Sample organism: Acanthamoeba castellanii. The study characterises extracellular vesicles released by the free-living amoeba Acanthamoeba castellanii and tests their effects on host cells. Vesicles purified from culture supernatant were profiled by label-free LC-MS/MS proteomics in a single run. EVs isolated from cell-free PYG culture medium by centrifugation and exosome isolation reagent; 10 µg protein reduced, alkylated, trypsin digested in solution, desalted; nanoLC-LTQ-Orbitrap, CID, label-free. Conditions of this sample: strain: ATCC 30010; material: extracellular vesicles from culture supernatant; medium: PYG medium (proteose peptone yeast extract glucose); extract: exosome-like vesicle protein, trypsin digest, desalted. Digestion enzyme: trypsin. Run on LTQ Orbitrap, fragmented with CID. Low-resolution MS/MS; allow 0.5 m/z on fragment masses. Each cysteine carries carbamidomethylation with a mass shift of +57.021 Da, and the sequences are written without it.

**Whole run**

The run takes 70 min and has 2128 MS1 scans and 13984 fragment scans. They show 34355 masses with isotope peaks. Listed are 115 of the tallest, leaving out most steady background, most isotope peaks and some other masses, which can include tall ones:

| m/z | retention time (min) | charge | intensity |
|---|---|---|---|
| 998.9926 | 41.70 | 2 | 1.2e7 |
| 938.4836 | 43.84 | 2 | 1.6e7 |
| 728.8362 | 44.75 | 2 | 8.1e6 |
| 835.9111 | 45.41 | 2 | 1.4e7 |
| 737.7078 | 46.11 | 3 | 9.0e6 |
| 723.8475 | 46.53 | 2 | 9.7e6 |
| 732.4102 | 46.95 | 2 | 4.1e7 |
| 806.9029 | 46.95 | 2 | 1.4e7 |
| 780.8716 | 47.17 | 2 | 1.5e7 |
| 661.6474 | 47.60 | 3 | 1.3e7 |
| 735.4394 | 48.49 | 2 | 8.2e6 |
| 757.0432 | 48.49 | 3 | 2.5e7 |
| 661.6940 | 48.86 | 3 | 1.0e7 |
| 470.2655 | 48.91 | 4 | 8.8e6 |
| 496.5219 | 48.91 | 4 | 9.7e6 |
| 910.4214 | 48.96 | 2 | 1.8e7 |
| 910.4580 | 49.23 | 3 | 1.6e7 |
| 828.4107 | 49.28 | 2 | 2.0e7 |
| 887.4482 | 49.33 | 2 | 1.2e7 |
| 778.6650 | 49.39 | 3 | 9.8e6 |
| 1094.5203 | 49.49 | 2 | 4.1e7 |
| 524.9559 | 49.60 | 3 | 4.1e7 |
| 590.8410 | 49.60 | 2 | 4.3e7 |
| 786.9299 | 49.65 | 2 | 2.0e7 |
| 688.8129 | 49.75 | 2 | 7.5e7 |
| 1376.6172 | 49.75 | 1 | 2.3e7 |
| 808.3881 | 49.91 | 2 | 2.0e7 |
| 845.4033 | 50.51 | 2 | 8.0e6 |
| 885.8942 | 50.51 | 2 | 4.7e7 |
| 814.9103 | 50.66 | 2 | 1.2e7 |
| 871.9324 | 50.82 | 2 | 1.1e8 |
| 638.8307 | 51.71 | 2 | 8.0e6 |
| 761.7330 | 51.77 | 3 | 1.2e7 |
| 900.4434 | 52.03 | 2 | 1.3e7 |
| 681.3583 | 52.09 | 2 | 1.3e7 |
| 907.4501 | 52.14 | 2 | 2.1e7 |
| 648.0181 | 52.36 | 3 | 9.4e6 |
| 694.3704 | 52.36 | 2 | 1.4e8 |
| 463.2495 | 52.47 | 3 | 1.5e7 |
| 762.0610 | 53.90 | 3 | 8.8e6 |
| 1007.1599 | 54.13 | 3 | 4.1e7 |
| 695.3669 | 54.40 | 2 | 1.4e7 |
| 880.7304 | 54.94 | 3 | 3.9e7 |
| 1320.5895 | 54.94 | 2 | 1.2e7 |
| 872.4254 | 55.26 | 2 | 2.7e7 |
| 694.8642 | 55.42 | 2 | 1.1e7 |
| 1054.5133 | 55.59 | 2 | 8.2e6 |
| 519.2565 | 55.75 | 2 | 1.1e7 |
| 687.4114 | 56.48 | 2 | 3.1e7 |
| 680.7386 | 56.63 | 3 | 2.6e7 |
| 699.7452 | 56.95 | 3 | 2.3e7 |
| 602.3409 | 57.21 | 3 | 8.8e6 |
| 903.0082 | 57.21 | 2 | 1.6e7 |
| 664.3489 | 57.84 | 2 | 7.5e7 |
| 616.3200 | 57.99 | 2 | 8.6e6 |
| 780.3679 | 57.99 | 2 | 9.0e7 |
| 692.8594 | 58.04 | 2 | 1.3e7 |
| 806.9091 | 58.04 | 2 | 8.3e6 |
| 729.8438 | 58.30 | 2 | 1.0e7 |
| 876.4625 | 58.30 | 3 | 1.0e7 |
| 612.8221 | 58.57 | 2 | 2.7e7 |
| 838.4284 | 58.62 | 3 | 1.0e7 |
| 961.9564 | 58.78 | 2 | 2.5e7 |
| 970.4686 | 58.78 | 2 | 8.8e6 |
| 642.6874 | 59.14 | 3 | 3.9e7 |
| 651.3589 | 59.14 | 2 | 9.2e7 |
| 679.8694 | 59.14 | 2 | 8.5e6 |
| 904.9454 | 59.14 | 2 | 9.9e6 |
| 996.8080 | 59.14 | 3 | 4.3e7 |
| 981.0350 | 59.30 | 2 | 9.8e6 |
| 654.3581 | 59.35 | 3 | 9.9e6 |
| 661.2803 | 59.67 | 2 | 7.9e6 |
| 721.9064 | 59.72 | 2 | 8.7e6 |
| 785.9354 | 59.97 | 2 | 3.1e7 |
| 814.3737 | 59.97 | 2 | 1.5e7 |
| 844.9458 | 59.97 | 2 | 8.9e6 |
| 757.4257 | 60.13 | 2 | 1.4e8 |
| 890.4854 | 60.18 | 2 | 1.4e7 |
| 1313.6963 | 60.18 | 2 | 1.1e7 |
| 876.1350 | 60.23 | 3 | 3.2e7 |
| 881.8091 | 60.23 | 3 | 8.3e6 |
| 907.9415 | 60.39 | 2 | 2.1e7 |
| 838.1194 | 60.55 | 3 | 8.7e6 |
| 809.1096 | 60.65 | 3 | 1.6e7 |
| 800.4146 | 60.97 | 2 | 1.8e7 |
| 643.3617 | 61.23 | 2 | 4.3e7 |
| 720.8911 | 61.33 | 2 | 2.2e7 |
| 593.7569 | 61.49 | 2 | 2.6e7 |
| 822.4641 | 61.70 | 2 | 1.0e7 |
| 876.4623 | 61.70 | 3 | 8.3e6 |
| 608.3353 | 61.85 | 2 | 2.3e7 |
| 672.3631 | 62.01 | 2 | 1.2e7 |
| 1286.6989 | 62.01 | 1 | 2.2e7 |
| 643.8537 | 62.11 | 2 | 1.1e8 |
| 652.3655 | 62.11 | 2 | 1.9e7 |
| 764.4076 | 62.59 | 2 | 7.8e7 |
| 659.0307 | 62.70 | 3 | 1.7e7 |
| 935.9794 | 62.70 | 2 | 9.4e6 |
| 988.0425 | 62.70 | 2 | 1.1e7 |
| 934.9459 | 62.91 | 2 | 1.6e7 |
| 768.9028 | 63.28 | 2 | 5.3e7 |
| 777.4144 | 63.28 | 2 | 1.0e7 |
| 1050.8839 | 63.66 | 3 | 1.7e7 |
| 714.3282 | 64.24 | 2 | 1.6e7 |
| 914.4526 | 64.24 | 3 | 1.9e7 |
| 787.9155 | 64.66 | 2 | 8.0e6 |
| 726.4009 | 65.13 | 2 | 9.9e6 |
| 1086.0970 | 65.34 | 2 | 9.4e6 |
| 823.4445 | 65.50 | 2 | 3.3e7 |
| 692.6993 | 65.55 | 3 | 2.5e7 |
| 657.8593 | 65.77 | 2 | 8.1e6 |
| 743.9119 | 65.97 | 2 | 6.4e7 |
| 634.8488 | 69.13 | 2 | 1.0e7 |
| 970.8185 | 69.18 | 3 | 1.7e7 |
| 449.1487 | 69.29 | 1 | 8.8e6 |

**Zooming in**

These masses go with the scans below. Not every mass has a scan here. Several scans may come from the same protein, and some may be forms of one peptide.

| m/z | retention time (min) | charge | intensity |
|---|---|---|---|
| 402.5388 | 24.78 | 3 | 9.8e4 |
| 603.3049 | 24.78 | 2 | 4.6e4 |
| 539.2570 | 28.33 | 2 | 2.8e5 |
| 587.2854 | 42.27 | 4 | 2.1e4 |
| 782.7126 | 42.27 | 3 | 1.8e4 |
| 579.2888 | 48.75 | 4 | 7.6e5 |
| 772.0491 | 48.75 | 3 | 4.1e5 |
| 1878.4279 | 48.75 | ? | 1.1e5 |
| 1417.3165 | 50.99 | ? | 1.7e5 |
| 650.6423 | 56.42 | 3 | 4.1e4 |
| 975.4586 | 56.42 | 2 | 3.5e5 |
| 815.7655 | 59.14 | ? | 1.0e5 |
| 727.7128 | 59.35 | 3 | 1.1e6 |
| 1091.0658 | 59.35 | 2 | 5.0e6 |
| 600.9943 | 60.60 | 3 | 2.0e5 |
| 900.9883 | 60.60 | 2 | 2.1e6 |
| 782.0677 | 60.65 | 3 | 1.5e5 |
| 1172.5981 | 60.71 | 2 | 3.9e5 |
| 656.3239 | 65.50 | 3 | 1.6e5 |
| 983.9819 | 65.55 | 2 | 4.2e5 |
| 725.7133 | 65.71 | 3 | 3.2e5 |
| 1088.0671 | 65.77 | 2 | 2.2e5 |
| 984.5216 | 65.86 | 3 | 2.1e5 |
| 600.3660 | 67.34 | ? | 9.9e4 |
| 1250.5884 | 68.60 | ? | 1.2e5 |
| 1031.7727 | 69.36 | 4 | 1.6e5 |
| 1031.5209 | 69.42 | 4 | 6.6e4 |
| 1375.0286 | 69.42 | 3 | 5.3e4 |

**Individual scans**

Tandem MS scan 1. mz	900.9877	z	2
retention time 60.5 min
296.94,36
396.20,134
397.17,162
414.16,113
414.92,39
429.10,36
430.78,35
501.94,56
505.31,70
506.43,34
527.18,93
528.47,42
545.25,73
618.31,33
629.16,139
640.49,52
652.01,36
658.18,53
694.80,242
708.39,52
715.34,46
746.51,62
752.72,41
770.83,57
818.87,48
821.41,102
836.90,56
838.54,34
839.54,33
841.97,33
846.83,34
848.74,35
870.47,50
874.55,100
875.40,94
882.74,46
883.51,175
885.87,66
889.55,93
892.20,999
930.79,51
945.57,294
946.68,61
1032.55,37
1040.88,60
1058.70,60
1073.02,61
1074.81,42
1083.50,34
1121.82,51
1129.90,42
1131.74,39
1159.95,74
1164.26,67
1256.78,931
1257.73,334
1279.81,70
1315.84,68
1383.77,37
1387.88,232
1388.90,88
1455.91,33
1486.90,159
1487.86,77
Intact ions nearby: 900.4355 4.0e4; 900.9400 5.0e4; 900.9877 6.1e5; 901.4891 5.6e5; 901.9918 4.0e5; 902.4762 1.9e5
Top candidate: QWVMPTLAQQLSASIK
Posterior probability: 99%
Other contenders: nothing close
Protein: Carboxylic ester hydrolase (ACA1_183640, L8H9L6)
Fragment matches: b3-H2O at 396.20, b3-NH3 at 397.17, b3 at 414.16, y5 at 505.31, b4-H2O at 527.18, b4 at 545.25, y6 at 618.31, y12^2 at 629.16, y13^2 at 694.80, a6 at 715.34, y7 at 746.51, b7-H2O at 838.54, y8 at 874.55, precursor-H2O^2 at 892.20, y9 at 945.57, y9 iso1 at 946.68, y10 at 1058.70, y12 at 1256.78, y12 iso1 at 1257.73, b11-NH3 at 1279.81, b12 at 1383.77, y13 at 1387.88, y13 iso1 at 1388.90, y14 at 1486.90, y14 iso1 at 1487.86

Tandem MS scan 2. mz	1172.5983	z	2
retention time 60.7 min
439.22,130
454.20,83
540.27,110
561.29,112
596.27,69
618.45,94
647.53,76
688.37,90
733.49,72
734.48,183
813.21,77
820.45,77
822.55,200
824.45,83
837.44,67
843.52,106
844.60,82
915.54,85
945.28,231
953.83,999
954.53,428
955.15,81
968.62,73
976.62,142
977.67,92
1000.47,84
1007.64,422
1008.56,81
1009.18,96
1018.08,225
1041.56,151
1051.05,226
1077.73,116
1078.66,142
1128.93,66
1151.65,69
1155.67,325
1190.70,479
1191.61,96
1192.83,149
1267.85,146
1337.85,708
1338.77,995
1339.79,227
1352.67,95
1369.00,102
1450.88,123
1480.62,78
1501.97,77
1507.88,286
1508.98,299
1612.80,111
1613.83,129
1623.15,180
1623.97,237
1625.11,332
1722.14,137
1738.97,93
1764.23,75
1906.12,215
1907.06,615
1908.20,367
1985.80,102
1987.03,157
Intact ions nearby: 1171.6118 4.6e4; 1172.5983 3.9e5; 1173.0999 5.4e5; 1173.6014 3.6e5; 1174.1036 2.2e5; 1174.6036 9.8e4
Top candidate: YFQPSVDGIFLTDQPYNLVK
Posterior probability: 99%
Other contenders: nothing close
Protein: Carboxylic ester hydrolase (ACA1_183640, L8H9L6)
Fragment matches: b3 at 439.22, y10^2 at 596.27, y5-H2O at 618.45, y6 at 733.49, b7-NH3 at 820.45, b7 at 837.44, y7-H2O at 843.52, y17^2 at 953.83, y8 at 976.62, y8 iso1 at 977.67, b9 at 1007.64, b9 iso1 at 1008.56, y9 at 1077.73, y10 at 1190.70, y10 iso1 at 1191.61, b11 at 1267.85, y11 at 1337.85, b12 at 1369.00, y12 at 1450.88, y13 at 1507.88, y13 iso1 at 1508.98, y14 at 1623.15, y15 at 1722.14, y17 at 1906.12

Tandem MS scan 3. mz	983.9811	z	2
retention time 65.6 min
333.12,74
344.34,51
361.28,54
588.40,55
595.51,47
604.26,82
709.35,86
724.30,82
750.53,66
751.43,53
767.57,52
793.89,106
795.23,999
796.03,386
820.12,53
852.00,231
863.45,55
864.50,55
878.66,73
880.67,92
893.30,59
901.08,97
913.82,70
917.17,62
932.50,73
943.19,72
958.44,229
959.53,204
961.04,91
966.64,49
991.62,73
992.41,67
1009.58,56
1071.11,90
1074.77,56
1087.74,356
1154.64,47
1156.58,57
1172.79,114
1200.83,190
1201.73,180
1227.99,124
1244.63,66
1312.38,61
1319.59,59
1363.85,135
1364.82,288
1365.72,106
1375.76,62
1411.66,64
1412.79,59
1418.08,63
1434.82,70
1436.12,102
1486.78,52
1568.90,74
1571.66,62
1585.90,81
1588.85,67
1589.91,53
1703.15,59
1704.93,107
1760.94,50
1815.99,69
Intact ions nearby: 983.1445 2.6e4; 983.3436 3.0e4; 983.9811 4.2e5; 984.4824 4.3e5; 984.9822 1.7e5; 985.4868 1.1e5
Top candidate: YTNPGAYLEYAENVILH
Posterior probability: 99%
Other contenders: nothing close
Protein: Carboxylic ester hydrolase (ACA1_183640, L8H9L6)
Fragment matches: b3-H2O at 361.28, y5 at 595.51, b6 at 604.26, y6 at 724.30, b7-NH3 at 750.53, b7 at 767.57, y14^2 at 795.23, y15^2 at 852.00, b8-NH3 at 863.45, b8 at 880.67, y8 at 958.44, b9-H2O at 991.62, b9 at 1009.58, y9 at 1087.74, b10-H2O at 1154.64, b10 at 1172.79, y10 at 1200.83, y10 iso1 at 1201.73, y11 at 1363.85, y12 at 1434.82, b13 at 1486.78, b14-NH3 at 1568.90, b14 at 1585.90, y14 at 1588.85, y14 iso1 at 1589.91, y15 at 1703.15

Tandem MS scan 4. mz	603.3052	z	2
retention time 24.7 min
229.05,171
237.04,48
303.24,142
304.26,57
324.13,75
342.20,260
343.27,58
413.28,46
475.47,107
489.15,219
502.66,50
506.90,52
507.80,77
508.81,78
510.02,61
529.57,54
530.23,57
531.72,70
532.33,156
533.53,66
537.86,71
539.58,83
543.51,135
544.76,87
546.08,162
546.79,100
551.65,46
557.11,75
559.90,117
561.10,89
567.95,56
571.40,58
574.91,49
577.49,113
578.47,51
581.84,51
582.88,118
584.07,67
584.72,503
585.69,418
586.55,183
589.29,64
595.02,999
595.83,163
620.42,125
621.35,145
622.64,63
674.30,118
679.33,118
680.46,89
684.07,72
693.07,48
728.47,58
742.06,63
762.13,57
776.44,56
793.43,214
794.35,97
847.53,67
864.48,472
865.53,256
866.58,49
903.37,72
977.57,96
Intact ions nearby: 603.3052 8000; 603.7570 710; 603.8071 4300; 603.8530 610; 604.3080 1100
Top candidate: NNIANFGGDRK
Posterior probability: 99%
Other contenders: nothing close
Protein: Carboxylic ester hydrolase (ACA1_183640, L8H9L6)
Fragment matches: b2 at 229.05, y2 at 303.24, b3-H2O at 324.13, b3 at 342.20, b4 at 413.28, y5 at 532.33, b6 at 674.30, y6 at 679.33, y7-NH3 at 776.44, y7 at 793.43, y7 iso1 at 794.35, y8 at 864.48, y8 iso1 at 865.53, b9 at 903.37, y9 at 977.57

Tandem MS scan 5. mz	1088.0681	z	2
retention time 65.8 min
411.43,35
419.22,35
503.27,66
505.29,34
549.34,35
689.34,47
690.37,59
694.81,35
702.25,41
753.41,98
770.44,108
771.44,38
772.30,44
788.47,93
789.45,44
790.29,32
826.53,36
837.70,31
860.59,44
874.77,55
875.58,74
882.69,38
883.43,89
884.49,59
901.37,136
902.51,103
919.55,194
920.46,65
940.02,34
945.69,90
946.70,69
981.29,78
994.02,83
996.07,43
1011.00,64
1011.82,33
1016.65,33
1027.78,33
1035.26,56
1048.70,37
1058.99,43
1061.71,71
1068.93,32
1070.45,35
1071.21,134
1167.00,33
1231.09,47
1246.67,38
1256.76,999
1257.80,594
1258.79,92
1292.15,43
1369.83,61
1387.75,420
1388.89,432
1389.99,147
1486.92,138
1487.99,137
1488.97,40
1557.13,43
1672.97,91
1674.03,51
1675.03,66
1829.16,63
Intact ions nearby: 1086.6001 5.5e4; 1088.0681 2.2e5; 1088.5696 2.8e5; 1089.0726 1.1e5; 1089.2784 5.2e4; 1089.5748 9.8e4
Relative to scan 1, this peptide measures about 374.16 Da heavier. The peaks in common include that scan's y5, y9, y12, y13 and y14. Shifted by that mass: scan 1's b3 to 788.47 (b6 here), b4 to 919.55 (b7 here).
Top candidate: STWQWVMPTLAQQLSASIK
Posterior probability: 99%
Other contenders: nothing close
Protein: Carboxylic ester hydrolase (ACA1_183640, L8H9L6)
Fragment matches: b4 at 503.27, y5 at 505.29, b5 at 689.34, b6-H2O at 770.44, b6 at 788.47, b6 iso1 at 789.45, b7-H2O or y16^2 at 901.37, b7 at 919.55, b7 iso1 at 920.46, y9 at 945.69, y9 iso1 at 946.70, y17^2 at 994.02, b8 at 1016.65, y12 at 1256.76, y12 iso1 at 1257.80, y13-H2O at 1369.83, y13 at 1387.75, y13 iso1 at 1388.89, y14 at 1486.92, y14 iso1 at 1487.99, y15 at 1672.97, y15 iso1 at 1674.03

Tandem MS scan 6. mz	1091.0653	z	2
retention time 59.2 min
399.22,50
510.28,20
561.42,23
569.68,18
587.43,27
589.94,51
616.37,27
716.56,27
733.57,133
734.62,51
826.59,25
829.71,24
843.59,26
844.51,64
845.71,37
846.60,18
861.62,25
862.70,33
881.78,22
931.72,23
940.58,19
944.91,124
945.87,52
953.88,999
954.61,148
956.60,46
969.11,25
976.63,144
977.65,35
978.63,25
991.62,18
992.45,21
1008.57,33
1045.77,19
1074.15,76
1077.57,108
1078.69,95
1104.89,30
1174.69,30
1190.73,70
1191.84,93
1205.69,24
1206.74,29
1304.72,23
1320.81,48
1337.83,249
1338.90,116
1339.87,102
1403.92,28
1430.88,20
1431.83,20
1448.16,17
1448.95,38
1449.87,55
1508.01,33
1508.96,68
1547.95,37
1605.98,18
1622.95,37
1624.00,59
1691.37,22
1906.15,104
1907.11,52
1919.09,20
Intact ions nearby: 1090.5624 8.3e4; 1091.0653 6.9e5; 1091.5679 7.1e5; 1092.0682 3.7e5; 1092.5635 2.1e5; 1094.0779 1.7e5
Against scan 2, the neutral mass is about 163.07 Da lighter. Shared peaks include scan 2's y8, y9, y10, y11, y13, y14, y17 and y17^2. Moved by the same mass: scan 2's b9 to 844.51 (b8 here), b12 to 1205.69 (b11 here).
Top candidate: FQPSVDGIFLTDQPYNLVK
Posterior probability: 99%
Other contenders: nothing close
Protein: Carboxylic ester hydrolase (ACA1_183640, L8H9L6)
Fragment matches: y6-NH3 at 716.56, y6 at 733.57, y6 iso1 at 734.62, b8-H2O at 826.59, y7-H2O at 843.59, b8 at 844.51, y7 at 861.62, y17^2 at 953.88, y8 at 976.63, y8 iso1 at 977.65, b9 at 991.62, y9 at 1077.57, y10 at 1190.73, b11 at 1205.69, y11 at 1337.83, y11 iso1 at 1338.90, b13-H2O at 1430.88, b13-NH3 at 1431.83, b13 at 1448.95, y13 at 1508.01, y14-NH3 at 1605.98, y14 at 1622.95, y17 at 1906.15, y17 iso1 at 1907.11, b17-NH3 at 1919.09

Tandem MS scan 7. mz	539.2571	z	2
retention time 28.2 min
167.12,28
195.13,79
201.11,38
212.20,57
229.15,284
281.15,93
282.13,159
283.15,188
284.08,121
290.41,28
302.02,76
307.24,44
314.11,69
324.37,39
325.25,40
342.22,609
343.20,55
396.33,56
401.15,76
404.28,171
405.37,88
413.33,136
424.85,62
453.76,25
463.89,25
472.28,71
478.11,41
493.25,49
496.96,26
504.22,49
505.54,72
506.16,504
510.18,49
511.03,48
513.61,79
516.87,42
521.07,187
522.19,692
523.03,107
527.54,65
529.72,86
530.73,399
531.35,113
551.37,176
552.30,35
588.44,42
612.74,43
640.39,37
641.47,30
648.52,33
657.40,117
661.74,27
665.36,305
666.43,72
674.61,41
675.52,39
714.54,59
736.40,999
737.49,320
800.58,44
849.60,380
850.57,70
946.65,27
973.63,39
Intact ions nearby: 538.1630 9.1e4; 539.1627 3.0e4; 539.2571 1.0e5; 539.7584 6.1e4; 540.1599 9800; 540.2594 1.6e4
Against scan 4, this peptide measures about 128.10 Da lighter. Recurring here: that scan's b2, b3 and b4. Shifted by that mass: that scan's y5 to 404.28 (y4 here), y6 to 551.37 (y5 here), y7 to 665.36 (y6 here), y8 to 736.40 (y7 here), y9 to 849.60 (y8 here).
Top candidate: NNIANFGGDR
Posterior probability: 99%
Other contenders: nothing close
Protein: Carboxylic ester hydrolase (ACA1_183640, L8H9L6)
Fragment matches: a2 at 201.11, b2-NH3 at 212.20, b2 at 229.15, b3-NH3 at 325.25, b3 at 342.22, b4-NH3 at 396.33, y4 at 404.28, b4 at 413.33, precursor-H2O^2 at 530.73, y5 at 551.37, y5 iso1 at 552.30, b6-NH3 at 657.40, y6 at 665.36, y6 iso1 at 666.43, y7 at 736.40, y7 iso1 at 737.49, y8 at 849.60, y8 iso1 at 850.57

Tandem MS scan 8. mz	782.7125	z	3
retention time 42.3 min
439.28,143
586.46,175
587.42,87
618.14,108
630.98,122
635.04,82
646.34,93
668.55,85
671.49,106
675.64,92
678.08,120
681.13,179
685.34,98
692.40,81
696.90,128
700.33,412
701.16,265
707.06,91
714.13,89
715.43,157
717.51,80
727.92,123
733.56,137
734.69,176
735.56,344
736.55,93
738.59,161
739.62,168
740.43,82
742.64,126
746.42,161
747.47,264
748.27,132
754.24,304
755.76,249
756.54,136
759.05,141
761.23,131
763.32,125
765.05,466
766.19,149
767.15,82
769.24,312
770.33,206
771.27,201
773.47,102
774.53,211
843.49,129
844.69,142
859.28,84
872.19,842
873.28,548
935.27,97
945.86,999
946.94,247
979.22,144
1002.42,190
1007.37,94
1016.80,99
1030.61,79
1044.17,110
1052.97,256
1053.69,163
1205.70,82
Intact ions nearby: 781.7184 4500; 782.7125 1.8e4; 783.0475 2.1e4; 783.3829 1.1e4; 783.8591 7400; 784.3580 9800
Top candidate: EITLFGESAGGNAAM(ox)LHTM(ox)VHK
Posterior probability: 85%
Other contenders: nothing close
Protein: Carboxylic ester hydrolase (ACA1_183640, L8H9L6)
Fragment matches: b4-H2O or b8^2 at 439.28, y12^2 at 671.49, y13^2 at 700.33, b15^2 at 733.56, y14^2 at 735.56, y16^2 at 843.49, y17^2 at 872.19, y18^2 at 945.86

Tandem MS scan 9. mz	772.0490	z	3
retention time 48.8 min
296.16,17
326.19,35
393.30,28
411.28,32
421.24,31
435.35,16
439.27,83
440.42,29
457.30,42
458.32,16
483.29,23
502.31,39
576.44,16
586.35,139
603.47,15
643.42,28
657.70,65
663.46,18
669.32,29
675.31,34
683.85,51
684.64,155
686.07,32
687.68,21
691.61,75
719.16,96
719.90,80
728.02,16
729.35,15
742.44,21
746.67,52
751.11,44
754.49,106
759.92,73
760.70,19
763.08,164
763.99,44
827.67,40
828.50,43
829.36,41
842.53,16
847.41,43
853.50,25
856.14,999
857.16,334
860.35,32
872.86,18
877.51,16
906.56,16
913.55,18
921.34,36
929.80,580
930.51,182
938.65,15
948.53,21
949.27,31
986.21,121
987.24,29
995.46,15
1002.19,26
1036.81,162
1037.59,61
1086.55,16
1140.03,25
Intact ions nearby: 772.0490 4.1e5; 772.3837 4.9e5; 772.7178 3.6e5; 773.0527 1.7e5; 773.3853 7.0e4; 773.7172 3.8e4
Compared with scan 8, this peptide measures about 31.99 Da lighter. Moved by the same mass, divided by the ion's charge: that scan's y13^2 to 683.85, y14^2 to 719.16, y16^2 to 827.67, y17^2 to 856.14, y18^2 to 929.80.
Top candidate: EITLFGESAGGNAAMLHTMVHK
Posterior probability: 90%
Other contenders: nothing close
Protein: Carboxylic ester hydrolase (ACA1_183640, L8H9L6)
Fragment matches: b3-H2O at 326.19, b4-H2O or b8^2 at 439.27, b4 at 457.30, b4 iso1 at 458.32, b5-H2O at 586.35, b6-H2O at 643.42, y13^2 at 683.85, y14^2 at 719.16, y15^2 at 763.08, y16^2 at 827.67, y17^2 at 856.14, y18^2 at 929.80, b9-H2O at 930.51, b9 at 948.53, y19^2 at 986.21, y20^2 at 1036.81

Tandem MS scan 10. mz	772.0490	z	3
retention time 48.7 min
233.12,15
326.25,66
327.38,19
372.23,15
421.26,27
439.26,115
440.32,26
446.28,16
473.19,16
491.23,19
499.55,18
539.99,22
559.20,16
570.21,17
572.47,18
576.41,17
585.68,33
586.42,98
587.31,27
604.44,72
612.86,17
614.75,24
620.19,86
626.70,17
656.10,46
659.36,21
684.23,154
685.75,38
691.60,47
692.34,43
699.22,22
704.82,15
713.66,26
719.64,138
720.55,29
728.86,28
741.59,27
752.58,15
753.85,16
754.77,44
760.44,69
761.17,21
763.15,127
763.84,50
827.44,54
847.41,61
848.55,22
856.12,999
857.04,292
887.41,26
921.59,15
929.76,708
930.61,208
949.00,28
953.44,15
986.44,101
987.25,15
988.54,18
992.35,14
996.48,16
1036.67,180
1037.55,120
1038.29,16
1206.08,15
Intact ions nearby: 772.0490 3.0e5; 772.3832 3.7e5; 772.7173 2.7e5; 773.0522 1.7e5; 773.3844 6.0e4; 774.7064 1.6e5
The same precursor as scan 9 and at about the same time. Shared peaks include scan 9's y13^2, y14^2, y15^2, y16^2, y17^2, y18^2, y19^2 and y20^2.
Top candidate: EITLFGESAGGNAAMLHTMVHK
Posterior probability: 99%
Other contenders: nothing close
Protein: Carboxylic ester hydrolase (ACA1_183640, L8H9L6)
Fragment matches: b3-H2O at 326.25, b4-H2O or b8^2 at 439.26, b5-H2O at 586.42, b5-H2O iso1 at 587.31, b5 at 604.44, y18^3 at 620.19, y13^2 at 684.23, y20^3 at 691.60, y14^2 at 719.64, y15^2 at 763.15, y16^2 at 827.44, y17^2 at 856.12, y18^2 at 929.76, y19^2 at 986.44, y20^2 at 1036.67

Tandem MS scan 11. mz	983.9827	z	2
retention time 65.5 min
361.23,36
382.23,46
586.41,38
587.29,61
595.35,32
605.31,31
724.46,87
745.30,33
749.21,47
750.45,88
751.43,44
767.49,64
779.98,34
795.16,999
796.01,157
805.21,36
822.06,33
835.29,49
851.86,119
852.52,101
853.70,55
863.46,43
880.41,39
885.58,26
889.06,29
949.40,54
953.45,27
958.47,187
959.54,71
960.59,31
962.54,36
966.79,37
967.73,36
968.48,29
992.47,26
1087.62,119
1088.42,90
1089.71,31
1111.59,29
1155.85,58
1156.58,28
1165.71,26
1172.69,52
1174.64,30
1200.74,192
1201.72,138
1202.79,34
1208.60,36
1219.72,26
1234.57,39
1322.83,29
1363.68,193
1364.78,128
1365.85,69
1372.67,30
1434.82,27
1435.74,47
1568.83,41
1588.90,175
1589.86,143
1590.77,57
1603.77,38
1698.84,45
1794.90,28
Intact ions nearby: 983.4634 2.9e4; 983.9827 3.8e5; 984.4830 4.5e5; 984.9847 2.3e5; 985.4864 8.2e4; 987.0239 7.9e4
The same precursor as scan 3 and at about the same time. The peaks in common include that scan's y8, y9, y10, y11, y12, y14, y14^2 and y15^2.
Top candidate: YTNPGAYLEYAENVILH
Posterior probability: 99%
Other contenders: nothing close
Protein: Carboxylic ester hydrolase (ACA1_183640, L8H9L6)
Fragment matches: b3-H2O at 361.23, y3 at 382.23, b6-H2O at 586.41, b6-NH3 at 587.29, y5 at 595.35, y6 at 724.46, b7-NH3 at 750.45, b7-NH3 iso1 at 751.43, b7 at 767.49, y14^2 at 795.16, y15^2 at 851.86, b8-NH3 at 863.46, b8 at 880.41, y8 at 958.47, y8 iso1 at 959.54, b9-NH3 at 992.47, y9 at 1087.62, y9 iso1 at 1088.42, b10 at 1172.69, y10 at 1200.74, y10 iso1 at 1201.72, y11 at 1363.68, y11 iso1 at 1364.78, b12 at 1372.67, y12 at 1434.82, b14-NH3 at 1568.83, y14 at 1588.90, y14 iso1 at 1589.86, b15 at 1698.84, b16-NH3 at 1794.90

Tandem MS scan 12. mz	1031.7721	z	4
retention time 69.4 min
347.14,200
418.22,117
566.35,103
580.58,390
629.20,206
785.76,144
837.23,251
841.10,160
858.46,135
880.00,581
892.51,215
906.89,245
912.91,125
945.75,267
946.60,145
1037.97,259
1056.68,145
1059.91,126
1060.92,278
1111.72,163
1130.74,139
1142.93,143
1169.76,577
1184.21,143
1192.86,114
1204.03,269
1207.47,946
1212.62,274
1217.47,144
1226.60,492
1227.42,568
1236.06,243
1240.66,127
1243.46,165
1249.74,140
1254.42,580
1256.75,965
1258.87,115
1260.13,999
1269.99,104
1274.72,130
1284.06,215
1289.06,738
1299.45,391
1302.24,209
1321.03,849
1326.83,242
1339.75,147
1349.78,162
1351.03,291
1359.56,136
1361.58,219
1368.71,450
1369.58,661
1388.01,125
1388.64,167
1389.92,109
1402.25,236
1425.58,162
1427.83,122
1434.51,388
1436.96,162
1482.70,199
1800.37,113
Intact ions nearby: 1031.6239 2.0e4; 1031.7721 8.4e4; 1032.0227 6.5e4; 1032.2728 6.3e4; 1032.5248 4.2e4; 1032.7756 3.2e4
Top candidate: YTNPGAYLEYAENVILHSTWQWVMPTLAQQLSASIK via the M+1 peak
Posterior probability: 85%
Other contenders: nothing close
Protein: Carboxylic ester hydrolase (ACA1_183640, L8H9L6)
Fragment matches: y3 at 347.14, y4 at 418.22, y11^2 at 580.58, y12^2 at 629.20, y15^2 at 837.23, y23^3 at 880.00, y9 at 945.75, y9 iso1 at 946.60, b11 at 1243.46, y12 at 1256.75, y22^2 at 1269.99, y35^3 at 1321.03, b23^2 at 1368.71, y13 at 1388.01, b24^2 at 1434.51, b25^2 at 1482.70

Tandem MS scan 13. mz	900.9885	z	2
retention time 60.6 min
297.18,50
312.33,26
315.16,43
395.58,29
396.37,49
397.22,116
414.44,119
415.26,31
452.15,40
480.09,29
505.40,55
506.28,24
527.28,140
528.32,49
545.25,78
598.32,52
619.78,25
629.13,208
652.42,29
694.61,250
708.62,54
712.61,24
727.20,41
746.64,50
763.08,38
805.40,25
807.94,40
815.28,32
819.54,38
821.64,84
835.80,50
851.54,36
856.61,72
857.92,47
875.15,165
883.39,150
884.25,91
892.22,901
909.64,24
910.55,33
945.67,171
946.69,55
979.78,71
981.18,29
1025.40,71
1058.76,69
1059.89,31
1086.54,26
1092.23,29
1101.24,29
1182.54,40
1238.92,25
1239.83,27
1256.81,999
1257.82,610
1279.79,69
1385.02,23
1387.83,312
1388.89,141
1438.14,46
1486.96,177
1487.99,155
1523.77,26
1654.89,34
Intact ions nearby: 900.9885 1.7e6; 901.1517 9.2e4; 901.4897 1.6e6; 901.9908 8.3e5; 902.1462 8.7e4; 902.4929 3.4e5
Same precursor as scan 1 and at about the same time. Recurring here: that scan's y7, y9, y10, y12, y12^2, y13, y13^2 and y14.
Top candidate: QWVMPTLAQQLSASIK
Posterior probability: 99%
Other contenders: nothing close
Protein: Carboxylic ester hydrolase (ACA1_183640, L8H9L6)
Fragment matches: b2-H2O at 297.18, b2 at 315.16, b3-H2O at 396.37, b3-NH3 at 397.22, b3 at 414.44, b3 iso1 at 415.26, y5 at 505.40, y5 iso1 at 506.28, b4-H2O at 527.28, b4 at 545.25, y12^2 at 629.13, y13^2 at 694.61, y7 at 746.64, precursor-H2O^2 at 892.22, b8-H2O at 909.64, b8-NH3 at 910.55, y9 at 945.67, y9 iso1 at 946.69, y10 at 1058.76, y10 iso1 at 1059.89, y12-H2O at 1238.92, y12-NH3 at 1239.83, y12 at 1256.81, y12 iso1 at 1257.82, b11-NH3 at 1279.79, y13 at 1387.83, y13 iso1 at 1388.89, y14 at 1486.96, y14 iso1 at 1487.99, b15 at 1654.89

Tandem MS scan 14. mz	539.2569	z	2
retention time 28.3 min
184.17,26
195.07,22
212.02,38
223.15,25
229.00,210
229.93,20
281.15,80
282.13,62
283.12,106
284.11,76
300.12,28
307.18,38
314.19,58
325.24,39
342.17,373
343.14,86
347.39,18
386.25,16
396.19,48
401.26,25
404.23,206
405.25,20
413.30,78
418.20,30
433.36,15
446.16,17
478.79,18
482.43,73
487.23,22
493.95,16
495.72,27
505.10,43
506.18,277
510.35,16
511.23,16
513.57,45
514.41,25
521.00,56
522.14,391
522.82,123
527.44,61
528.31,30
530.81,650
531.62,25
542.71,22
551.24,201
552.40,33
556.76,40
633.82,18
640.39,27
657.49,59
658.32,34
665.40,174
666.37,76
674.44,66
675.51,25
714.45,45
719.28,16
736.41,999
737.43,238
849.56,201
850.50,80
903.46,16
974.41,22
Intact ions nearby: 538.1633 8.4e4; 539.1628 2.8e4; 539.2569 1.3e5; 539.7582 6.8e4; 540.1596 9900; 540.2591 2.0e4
Same precursor as scan 7 and at about the same time. Shared peaks include that scan's b2, b3, b4, y4, y5, y6, y7 and y8.
Top candidate: NNIANFGGDR
Posterior probability: 99%
Other contenders: nothing close
Protein: Carboxylic ester hydrolase (ACA1_183640, L8H9L6)
Fragment matches: b2-NH3 at 212.02, b2 at 229.00, a3 at 314.19, b3-NH3 at 325.24, b3 at 342.17, b4-NH3 at 396.19, y4 at 404.23, y4 iso1 at 405.25, b4 at 413.30, y9^2 at 482.43, b5 at 527.44, y5 at 551.24, y5 iso1 at 552.40, b6-NH3 at 657.49, y6 at 665.40, y6 iso1 at 666.37, b6 at 674.44, b6 iso1 at 675.51, b7-NH3 at 714.45, y7 at 736.41, y7 iso1 at 737.43, y8 at 849.56, y8 iso1 at 850.50, b9 at 903.46

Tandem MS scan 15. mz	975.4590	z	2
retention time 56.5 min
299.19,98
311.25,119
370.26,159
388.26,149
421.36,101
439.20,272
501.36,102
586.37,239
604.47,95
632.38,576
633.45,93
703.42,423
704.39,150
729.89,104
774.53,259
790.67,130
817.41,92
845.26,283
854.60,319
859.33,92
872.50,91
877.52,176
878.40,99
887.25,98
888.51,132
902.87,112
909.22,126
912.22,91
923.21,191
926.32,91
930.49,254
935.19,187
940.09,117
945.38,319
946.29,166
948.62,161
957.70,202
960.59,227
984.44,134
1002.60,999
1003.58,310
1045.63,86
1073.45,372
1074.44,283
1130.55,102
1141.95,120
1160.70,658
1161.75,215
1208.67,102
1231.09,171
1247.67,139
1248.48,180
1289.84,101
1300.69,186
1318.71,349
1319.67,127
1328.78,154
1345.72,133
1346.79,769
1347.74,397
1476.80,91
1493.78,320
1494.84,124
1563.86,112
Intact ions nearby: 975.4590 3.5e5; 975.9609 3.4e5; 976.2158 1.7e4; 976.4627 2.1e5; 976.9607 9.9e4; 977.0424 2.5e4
Top candidate: EITLFGESAGGNAAMLHTM
Posterior probability: 99%
Other contenders: nothing close
Protein: Carboxylic ester hydrolase (ACA1_183640, L8H9L6)
Fragment matches: y3-H2O at 370.26, y3 at 388.26, y4 at 501.36, b5-H2O at 586.37, b5 at 604.47, y5 at 632.38, y6 at 703.42, y6 iso1 at 704.39, y7 at 774.53, b7 at 790.67, y17^2 at 854.60, b8 at 877.52, b8 iso1 at 878.40, y8 at 888.51, b9-H2O at 930.49, y9 at 945.38, y9 iso1 at 946.29, b9 at 948.62, y10 at 1002.60, y10 iso1 at 1003.58, y11 at 1073.45, y11 iso1 at 1074.44, y12 at 1160.70, y12 iso1 at 1161.75, b13 at 1247.67, y13 at 1289.84, b14-H2O at 1300.69, b14 at 1318.71, b14 iso1 at 1319.67, y14 at 1346.79, y14 iso1 at 1347.74, y15-NH3 at 1476.80, y15 at 1493.78, y15 iso1 at 1494.84

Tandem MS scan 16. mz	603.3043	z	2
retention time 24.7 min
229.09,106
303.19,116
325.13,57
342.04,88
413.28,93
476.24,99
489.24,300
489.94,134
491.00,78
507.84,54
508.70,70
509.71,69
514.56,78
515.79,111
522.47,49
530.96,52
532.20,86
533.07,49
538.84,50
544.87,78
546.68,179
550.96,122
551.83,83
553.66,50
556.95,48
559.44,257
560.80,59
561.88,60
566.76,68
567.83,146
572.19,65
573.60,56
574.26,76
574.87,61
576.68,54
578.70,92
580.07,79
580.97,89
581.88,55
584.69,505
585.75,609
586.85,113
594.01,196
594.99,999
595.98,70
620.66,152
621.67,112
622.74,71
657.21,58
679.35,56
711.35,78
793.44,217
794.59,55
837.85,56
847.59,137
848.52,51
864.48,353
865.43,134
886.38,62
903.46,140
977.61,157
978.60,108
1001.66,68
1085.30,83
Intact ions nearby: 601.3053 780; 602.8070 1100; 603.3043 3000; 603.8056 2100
The same precursor as scan 4 and at about the same time. Recurring here: scan 4's b4, b9, y2, y5, y6, y7, y8 and y9.
Top candidate: NNIANFGGDRK
Posterior probability: 95%
Other contenders: nothing close
Protein: Carboxylic ester hydrolase (ACA1_183640, L8H9L6)
Fragment matches: b2 at 229.09, y2 at 303.19, b3-NH3 at 325.13, b4 at 413.28, y9^2 at 489.24, y5 at 532.20, y6 at 679.35, y7 at 793.44, y7 iso1 at 794.59, y8 at 864.48, y8 iso1 at 865.43, b9-NH3 at 886.38, b9 at 903.46, y9 at 977.61, y9 iso1 at 978.60

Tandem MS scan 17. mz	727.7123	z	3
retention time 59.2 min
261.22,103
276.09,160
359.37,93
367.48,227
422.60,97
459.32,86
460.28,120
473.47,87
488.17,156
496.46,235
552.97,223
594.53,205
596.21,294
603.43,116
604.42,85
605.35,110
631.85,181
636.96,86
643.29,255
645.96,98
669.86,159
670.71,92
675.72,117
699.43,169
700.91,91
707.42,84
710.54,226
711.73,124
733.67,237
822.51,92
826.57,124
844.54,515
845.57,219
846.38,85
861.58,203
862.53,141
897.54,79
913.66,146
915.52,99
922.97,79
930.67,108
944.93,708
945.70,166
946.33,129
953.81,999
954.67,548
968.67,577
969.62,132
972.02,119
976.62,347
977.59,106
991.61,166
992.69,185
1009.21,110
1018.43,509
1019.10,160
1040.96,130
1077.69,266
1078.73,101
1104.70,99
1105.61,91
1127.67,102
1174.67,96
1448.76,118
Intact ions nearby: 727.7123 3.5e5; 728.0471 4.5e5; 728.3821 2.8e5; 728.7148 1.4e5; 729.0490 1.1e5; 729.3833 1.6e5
The same neutral mass as scan 6, at another charge and at about the same time. The peaks in common include that scan's b8, b9, b13, y6, y7, y8, y9 and y17^2.
Top candidate: FQPSVDGIFLTDQPYNLVK
Posterior probability: 99%
Other contenders: nothing close
Protein: Carboxylic ester hydrolase (ACA1_183640, L8H9L6)
Fragment matches: b2 at 276.09, y3 at 359.37, y6^2 at 367.48, b4 at 460.28, y4 at 473.47, b9^2 at 496.46, b10^2 at 552.97, b11-H2O^2 at 594.53, y10^2 at 596.21, b11^2 at 603.43, y6 at 733.67, b8-H2O at 826.57, b8 at 844.54, b8 iso1 at 845.57, y7 at 861.58, y7 iso1 at 862.53, y17^2 at 953.81, b17^2 at 968.67, y8 at 976.62, y8 iso1 at 977.59, b9 at 991.61, b18^2 at 1018.43, y9 at 1077.69, y9 iso1 at 1078.73, b10 at 1104.70, b13 at 1448.76

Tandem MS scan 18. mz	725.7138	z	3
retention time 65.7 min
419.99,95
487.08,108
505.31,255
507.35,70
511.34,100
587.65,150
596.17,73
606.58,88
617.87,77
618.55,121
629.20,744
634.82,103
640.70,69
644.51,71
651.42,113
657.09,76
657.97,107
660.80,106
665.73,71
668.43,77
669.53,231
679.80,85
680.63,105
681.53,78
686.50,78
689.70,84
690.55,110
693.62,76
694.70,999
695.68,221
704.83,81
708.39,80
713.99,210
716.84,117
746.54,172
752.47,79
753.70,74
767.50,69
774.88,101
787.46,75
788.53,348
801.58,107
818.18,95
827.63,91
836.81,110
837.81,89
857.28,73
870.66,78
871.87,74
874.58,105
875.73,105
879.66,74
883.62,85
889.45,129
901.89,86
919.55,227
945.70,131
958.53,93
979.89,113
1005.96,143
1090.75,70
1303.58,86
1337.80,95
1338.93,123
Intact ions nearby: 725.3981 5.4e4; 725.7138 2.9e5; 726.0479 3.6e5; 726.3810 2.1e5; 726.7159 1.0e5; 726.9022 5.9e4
Same neutral mass as scan 5, at another charge and at about the same time. The peaks in common include scan 5's b6, b7, y5 and y9.
Top candidate: STWQWVMPTLAQQLSASIK
Posterior probability: 99%
Other contenders: nothing close
Protein: Carboxylic ester hydrolase (ACA1_183640, L8H9L6)
Fragment matches: y5 at 505.31, y6 at 618.55, y12^2 at 629.20, b11^2 at 651.42, y13^2 at 694.70, y7 at 746.54, b6 at 788.53, b15-H2O^2 at 870.66, y8 at 874.58, b15^2 at 879.66, b7 at 919.55, y9 at 945.70, b17^2 at 958.53

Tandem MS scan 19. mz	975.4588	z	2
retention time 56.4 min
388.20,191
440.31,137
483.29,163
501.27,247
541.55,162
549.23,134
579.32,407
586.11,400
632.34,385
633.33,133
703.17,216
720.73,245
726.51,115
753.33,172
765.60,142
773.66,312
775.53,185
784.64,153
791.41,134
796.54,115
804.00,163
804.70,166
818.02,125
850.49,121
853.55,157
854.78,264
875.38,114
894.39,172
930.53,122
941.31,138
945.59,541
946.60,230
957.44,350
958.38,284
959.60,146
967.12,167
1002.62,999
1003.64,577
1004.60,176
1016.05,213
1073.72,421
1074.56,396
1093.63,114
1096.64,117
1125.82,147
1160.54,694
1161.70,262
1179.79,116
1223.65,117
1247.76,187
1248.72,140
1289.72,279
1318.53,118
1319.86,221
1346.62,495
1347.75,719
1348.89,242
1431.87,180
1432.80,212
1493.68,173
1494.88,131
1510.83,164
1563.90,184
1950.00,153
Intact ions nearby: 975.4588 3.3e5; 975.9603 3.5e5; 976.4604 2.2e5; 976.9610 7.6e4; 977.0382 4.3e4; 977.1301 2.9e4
The same precursor as scan 15 and at about the same time. Recurring here: that scan's y9, y10, y11, y12, y13, y14, y15 and y17^2.
Top candidate: EITLFGESAGGNAAMLHTM
Posterior probability: 99%
Other contenders: nothing close
Protein: Carboxylic ester hydrolase (ACA1_183640, L8H9L6)
Fragment matches: y3 at 388.20, y4-H2O at 483.29, y4 at 501.27, y5 at 632.34, y6 at 703.17, y16^2 at 804.00, b17^2 at 850.49, y17^2 at 854.78, b9-H2O at 930.53, y9 at 945.59, y9 iso1 at 946.60, y10 at 1002.62, y10 iso1 at 1003.64, y11 at 1073.72, y12 at 1160.54, y12 iso1 at 1161.70, b13 at 1247.76, b13 iso1 at 1248.72, y13 at 1289.72, b14 at 1318.53, y14 at 1346.62, b15-NH3 at 1432.80, y15 at 1493.68, y15 iso1 at 1494.88

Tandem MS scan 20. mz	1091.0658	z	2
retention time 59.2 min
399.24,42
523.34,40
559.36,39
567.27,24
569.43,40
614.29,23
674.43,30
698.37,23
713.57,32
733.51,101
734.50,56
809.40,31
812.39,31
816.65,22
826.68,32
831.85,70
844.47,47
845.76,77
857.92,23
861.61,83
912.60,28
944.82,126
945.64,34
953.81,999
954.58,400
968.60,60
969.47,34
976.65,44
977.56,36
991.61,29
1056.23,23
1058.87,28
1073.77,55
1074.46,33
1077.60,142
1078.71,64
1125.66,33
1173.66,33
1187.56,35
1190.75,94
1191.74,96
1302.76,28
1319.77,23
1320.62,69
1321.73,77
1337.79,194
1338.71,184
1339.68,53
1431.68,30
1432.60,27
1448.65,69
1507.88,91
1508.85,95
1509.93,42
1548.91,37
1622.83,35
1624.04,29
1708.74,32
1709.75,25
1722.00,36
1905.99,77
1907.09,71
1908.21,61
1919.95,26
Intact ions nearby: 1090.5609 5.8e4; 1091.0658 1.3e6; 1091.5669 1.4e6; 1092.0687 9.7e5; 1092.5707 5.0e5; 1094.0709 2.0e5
Same precursor as scan 6 and at about the same time. The peaks in common include that scan's y8, y9, y10, y11, y13, y14, y17 and y17^2.
Top candidate: FQPSVDGIFLTDQPYNLVK
Posterior probability: 99%
Other contenders: nothing close
Protein: Carboxylic ester hydrolase (ACA1_183640, L8H9L6)
Fragment matches: b5 at 559.36, b6 at 674.43, b7-H2O at 713.57, y6 at 733.51, y6 iso1 at 734.50, y7 at 861.61, y17-H2O^2 at 944.82, y17^2 at 953.81, y8 at 976.65, b9 at 991.61, y9 at 1077.60, y9 iso1 at 1078.71, y10-NH3 at 1173.66, b11-H2O at 1187.56, y10 at 1190.75, b12-H2O at 1302.76, y11-H2O at 1319.77, b12 at 1320.62, y11 at 1337.79, y11 iso1 at 1338.71, b13-NH3 at 1431.68, b13-NH3 iso1 at 1432.60, b13 at 1448.65, y13 at 1507.88, y13 iso1 at 1508.85, y14 at 1622.83, b15 at 1708.74, b15 iso1 at 1709.75, y15 at 1722.00, y17 at 1905.99, y17 iso1 at 1907.09

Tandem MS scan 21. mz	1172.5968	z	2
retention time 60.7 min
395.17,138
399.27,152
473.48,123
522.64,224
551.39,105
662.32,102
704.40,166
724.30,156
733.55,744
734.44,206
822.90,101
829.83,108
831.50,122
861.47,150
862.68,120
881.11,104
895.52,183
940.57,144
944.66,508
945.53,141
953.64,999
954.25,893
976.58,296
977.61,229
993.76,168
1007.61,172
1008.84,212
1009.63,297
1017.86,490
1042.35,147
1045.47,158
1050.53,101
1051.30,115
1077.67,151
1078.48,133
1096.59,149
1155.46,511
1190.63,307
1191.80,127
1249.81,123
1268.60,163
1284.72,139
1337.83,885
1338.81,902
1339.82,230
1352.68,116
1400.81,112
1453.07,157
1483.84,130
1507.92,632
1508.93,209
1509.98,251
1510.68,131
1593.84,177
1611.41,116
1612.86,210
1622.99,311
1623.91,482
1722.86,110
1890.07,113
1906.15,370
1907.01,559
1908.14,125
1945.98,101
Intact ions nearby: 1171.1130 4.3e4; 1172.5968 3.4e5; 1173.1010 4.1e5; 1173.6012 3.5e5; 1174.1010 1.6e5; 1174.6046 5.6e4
Same precursor as scan 2 and at about the same time. The peaks in common include scan 2's y8, y9, y10, y11, y13, y14, y17 and y17^2.
Top candidate: YFQPSVDGIFLTDQPYNLVK
Posterior probability: 99%
Other contenders: nothing close
Protein: Carboxylic ester hydrolase (ACA1_183640, L8H9L6)
Fragment matches: y4 at 473.48, b6-H2O at 704.40, y6 at 733.55, y6 iso1 at 734.44, y7 or y15^2 at 861.47, y17-H2O^2 at 944.66, y17^2 at 953.64, y8 at 976.58, y8 iso1 at 977.61, b9 at 1007.61, y18^2 at 1017.86, y9 at 1077.67, y10 at 1190.63, y10 iso1 at 1191.80, b11-H2O at 1249.81, y11 at 1337.83, y11 iso1 at 1338.81, b13 at 1483.84, y13 at 1507.92, y13 iso1 at 1508.93, b14-H2O at 1593.84, y14 at 1622.99, y17 at 1906.15

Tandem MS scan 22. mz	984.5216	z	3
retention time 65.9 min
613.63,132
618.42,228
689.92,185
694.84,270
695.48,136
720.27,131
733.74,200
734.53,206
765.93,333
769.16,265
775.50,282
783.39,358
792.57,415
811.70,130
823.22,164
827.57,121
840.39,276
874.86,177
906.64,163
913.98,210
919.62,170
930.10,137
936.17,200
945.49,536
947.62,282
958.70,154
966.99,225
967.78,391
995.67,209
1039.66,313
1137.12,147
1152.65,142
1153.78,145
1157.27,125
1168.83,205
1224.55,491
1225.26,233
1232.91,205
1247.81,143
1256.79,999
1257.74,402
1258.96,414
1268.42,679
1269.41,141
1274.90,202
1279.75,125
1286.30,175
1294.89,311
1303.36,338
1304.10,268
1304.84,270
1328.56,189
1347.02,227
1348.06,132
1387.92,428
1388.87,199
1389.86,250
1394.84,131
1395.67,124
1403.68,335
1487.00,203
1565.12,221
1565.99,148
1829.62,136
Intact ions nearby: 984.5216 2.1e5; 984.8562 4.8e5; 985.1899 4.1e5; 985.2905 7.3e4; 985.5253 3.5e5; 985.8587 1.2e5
Compared with scan 5, this peptide measures about 776.42 Da heavier. Recurring here: scan 5's y9, y12, y13 and y14. Moved by the same mass: that scan's b4 to 1279.75 (b11 here).
Top candidate: AENVILHSTWQWVMPTLAQQLSASIK
Posterior probability: 99%
Other contenders: nothing close
Protein: Carboxylic ester hydrolase (ACA1_183640, L8H9L6)
Fragment matches: y6 at 618.42, y13^2 at 694.84, b12^2 at 733.74, b13^2 at 783.39, y9 at 945.49, b16^2 or b9-H2O at 947.62, b18^2 at 1039.66, b21^2 at 1224.55, y12 at 1256.79, y12 iso1 at 1257.74, b22-H2O^2 at 1258.96, b11 at 1279.75, b23^2 at 1303.36, b24^2 at 1347.02, y13 at 1387.92, y13 iso1 at 1388.87, b25^2 at 1403.68, y14 at 1487.00

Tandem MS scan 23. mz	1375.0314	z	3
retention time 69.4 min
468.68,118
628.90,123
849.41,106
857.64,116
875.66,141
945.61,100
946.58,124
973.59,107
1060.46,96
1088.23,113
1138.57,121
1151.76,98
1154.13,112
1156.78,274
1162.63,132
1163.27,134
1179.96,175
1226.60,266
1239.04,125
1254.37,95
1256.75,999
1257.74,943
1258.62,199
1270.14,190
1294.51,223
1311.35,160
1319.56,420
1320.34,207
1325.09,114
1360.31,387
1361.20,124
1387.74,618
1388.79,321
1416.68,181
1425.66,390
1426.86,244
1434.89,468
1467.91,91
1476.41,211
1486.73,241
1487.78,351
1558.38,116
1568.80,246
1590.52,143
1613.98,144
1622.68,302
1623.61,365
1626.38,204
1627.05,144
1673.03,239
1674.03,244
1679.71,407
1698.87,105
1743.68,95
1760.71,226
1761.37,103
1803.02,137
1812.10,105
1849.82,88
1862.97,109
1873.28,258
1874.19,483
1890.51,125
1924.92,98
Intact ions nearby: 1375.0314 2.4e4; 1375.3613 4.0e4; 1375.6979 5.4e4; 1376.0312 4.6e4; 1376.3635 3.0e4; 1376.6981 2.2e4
Relative to scan 22, the neutral mass is about 1171.53 Da heavier. Shared peaks include that scan's y9, y12 and y13.
Top candidate: YTNPGAYLEYAENVILHSTWQWVMPTLAQQLSASIK
Posterior probability: 90%
Other contenders: nothing close
Protein: Carboxylic ester hydrolase (ACA1_183640, L8H9L6)
Fragment matches: y12^2 at 628.90, y9 at 945.61, y19^2 at 1088.23, y20^2 at 1156.78, y12 at 1256.75, y12 iso1 at 1257.74, y22^2 at 1270.14, y23^2 or b22^2 at 1319.56, y13 at 1387.74, y13 iso1 at 1388.79, b24-H2O^2 or b24-NH3^2 at 1425.66, y26^2 at 1476.41, b13 or y14 at 1486.73, b14-NH3 at 1568.80, y28^2 at 1622.68, y15 at 1673.03, y15 iso1 at 1674.03, b15 at 1698.87, y30^2 at 1760.71, b16 at 1812.10, y33^2 at 1873.28

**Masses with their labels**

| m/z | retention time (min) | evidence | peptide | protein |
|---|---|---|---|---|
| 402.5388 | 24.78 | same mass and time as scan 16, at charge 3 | NNIANFGGDRK | Carboxylic ester hydrolase (L8H9L6) |
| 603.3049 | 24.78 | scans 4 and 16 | NNIANFGGDRK | Carboxylic ester hydrolase (L8H9L6) |
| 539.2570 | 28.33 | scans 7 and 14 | NNIANFGGDR | Carboxylic ester hydrolase (L8H9L6) |
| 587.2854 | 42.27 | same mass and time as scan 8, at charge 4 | EITLFGESAGGNAAM(ox)LHTM(ox)VHK | Carboxylic ester hydrolase (L8H9L6) |
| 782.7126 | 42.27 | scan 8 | EITLFGESAGGNAAM(ox)LHTM(ox)VHK | Carboxylic ester hydrolase (L8H9L6) |
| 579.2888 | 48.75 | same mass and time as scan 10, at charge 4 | EITLFGESAGGNAAMLHTMVHK | Carboxylic ester hydrolase (L8H9L6) |
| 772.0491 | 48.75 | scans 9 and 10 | EITLFGESAGGNAAMLHTMVHK | Carboxylic ester hydrolase (L8H9L6) |
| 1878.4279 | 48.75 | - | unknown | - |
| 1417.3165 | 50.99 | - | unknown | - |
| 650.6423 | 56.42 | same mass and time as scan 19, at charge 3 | EITLFGESAGGNAAMLHTM | Carboxylic ester hydrolase (L8H9L6) |
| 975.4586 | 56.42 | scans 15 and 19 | EITLFGESAGGNAAMLHTM | Carboxylic ester hydrolase (L8H9L6) |
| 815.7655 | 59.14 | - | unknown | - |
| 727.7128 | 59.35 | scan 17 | FQPSVDGIFLTDQPYNLVK | Carboxylic ester hydrolase (L8H9L6) |
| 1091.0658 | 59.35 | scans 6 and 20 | FQPSVDGIFLTDQPYNLVK | Carboxylic ester hydrolase (L8H9L6) |
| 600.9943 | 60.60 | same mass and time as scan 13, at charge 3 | QWVMPTLAQQLSASIK | Carboxylic ester hydrolase (L8H9L6) |
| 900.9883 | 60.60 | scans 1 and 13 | QWVMPTLAQQLSASIK | Carboxylic ester hydrolase (L8H9L6) |
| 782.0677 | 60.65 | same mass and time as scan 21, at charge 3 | YFQPSVDGIFLTDQPYNLVK | Carboxylic ester hydrolase (L8H9L6) |
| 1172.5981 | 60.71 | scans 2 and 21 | YFQPSVDGIFLTDQPYNLVK | Carboxylic ester hydrolase (L8H9L6) |
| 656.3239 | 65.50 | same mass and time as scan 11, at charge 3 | YTNPGAYLEYAENVILH | Carboxylic ester hydrolase (L8H9L6) |
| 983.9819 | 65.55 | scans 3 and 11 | YTNPGAYLEYAENVILH | Carboxylic ester hydrolase (L8H9L6) |
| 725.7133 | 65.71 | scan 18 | STWQWVMPTLAQQLSASIK | Carboxylic ester hydrolase (L8H9L6) |
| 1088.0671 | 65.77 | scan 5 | STWQWVMPTLAQQLSASIK | Carboxylic ester hydrolase (L8H9L6) |
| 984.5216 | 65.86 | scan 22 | AENVILHSTWQWVMPTLAQQLSASIK | Carboxylic ester hydrolase (L8H9L6) |
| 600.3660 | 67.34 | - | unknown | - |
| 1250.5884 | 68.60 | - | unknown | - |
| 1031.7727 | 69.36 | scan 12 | YTNPGAYLEYAENVILHSTWQWVMPTLAQQLSASIK via the M+1 peak | Carboxylic ester hydrolase (L8H9L6) |
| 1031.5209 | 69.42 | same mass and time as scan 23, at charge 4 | YTNPGAYLEYAENVILHSTWQWVMPTLAQQLSASIK | Carboxylic ester hydrolase (L8H9L6) |
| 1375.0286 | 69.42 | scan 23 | YTNPGAYLEYAENVILHSTWQWVMPTLAQQLSASIK | Carboxylic ester hydrolase (L8H9L6) |

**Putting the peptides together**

- Scans 1, 2, 3, 4, 5, 6, 7, 8, 9, 10, 11, 12, 13, 14, 15, 16, 17, 18, 19, 20, 21, 22 and 23: 11 peptides of Carboxylic ester hydrolase (ACA1_183640, L8H9L6). These scans cover residues 189-257 and 291-310 of its 525 residues.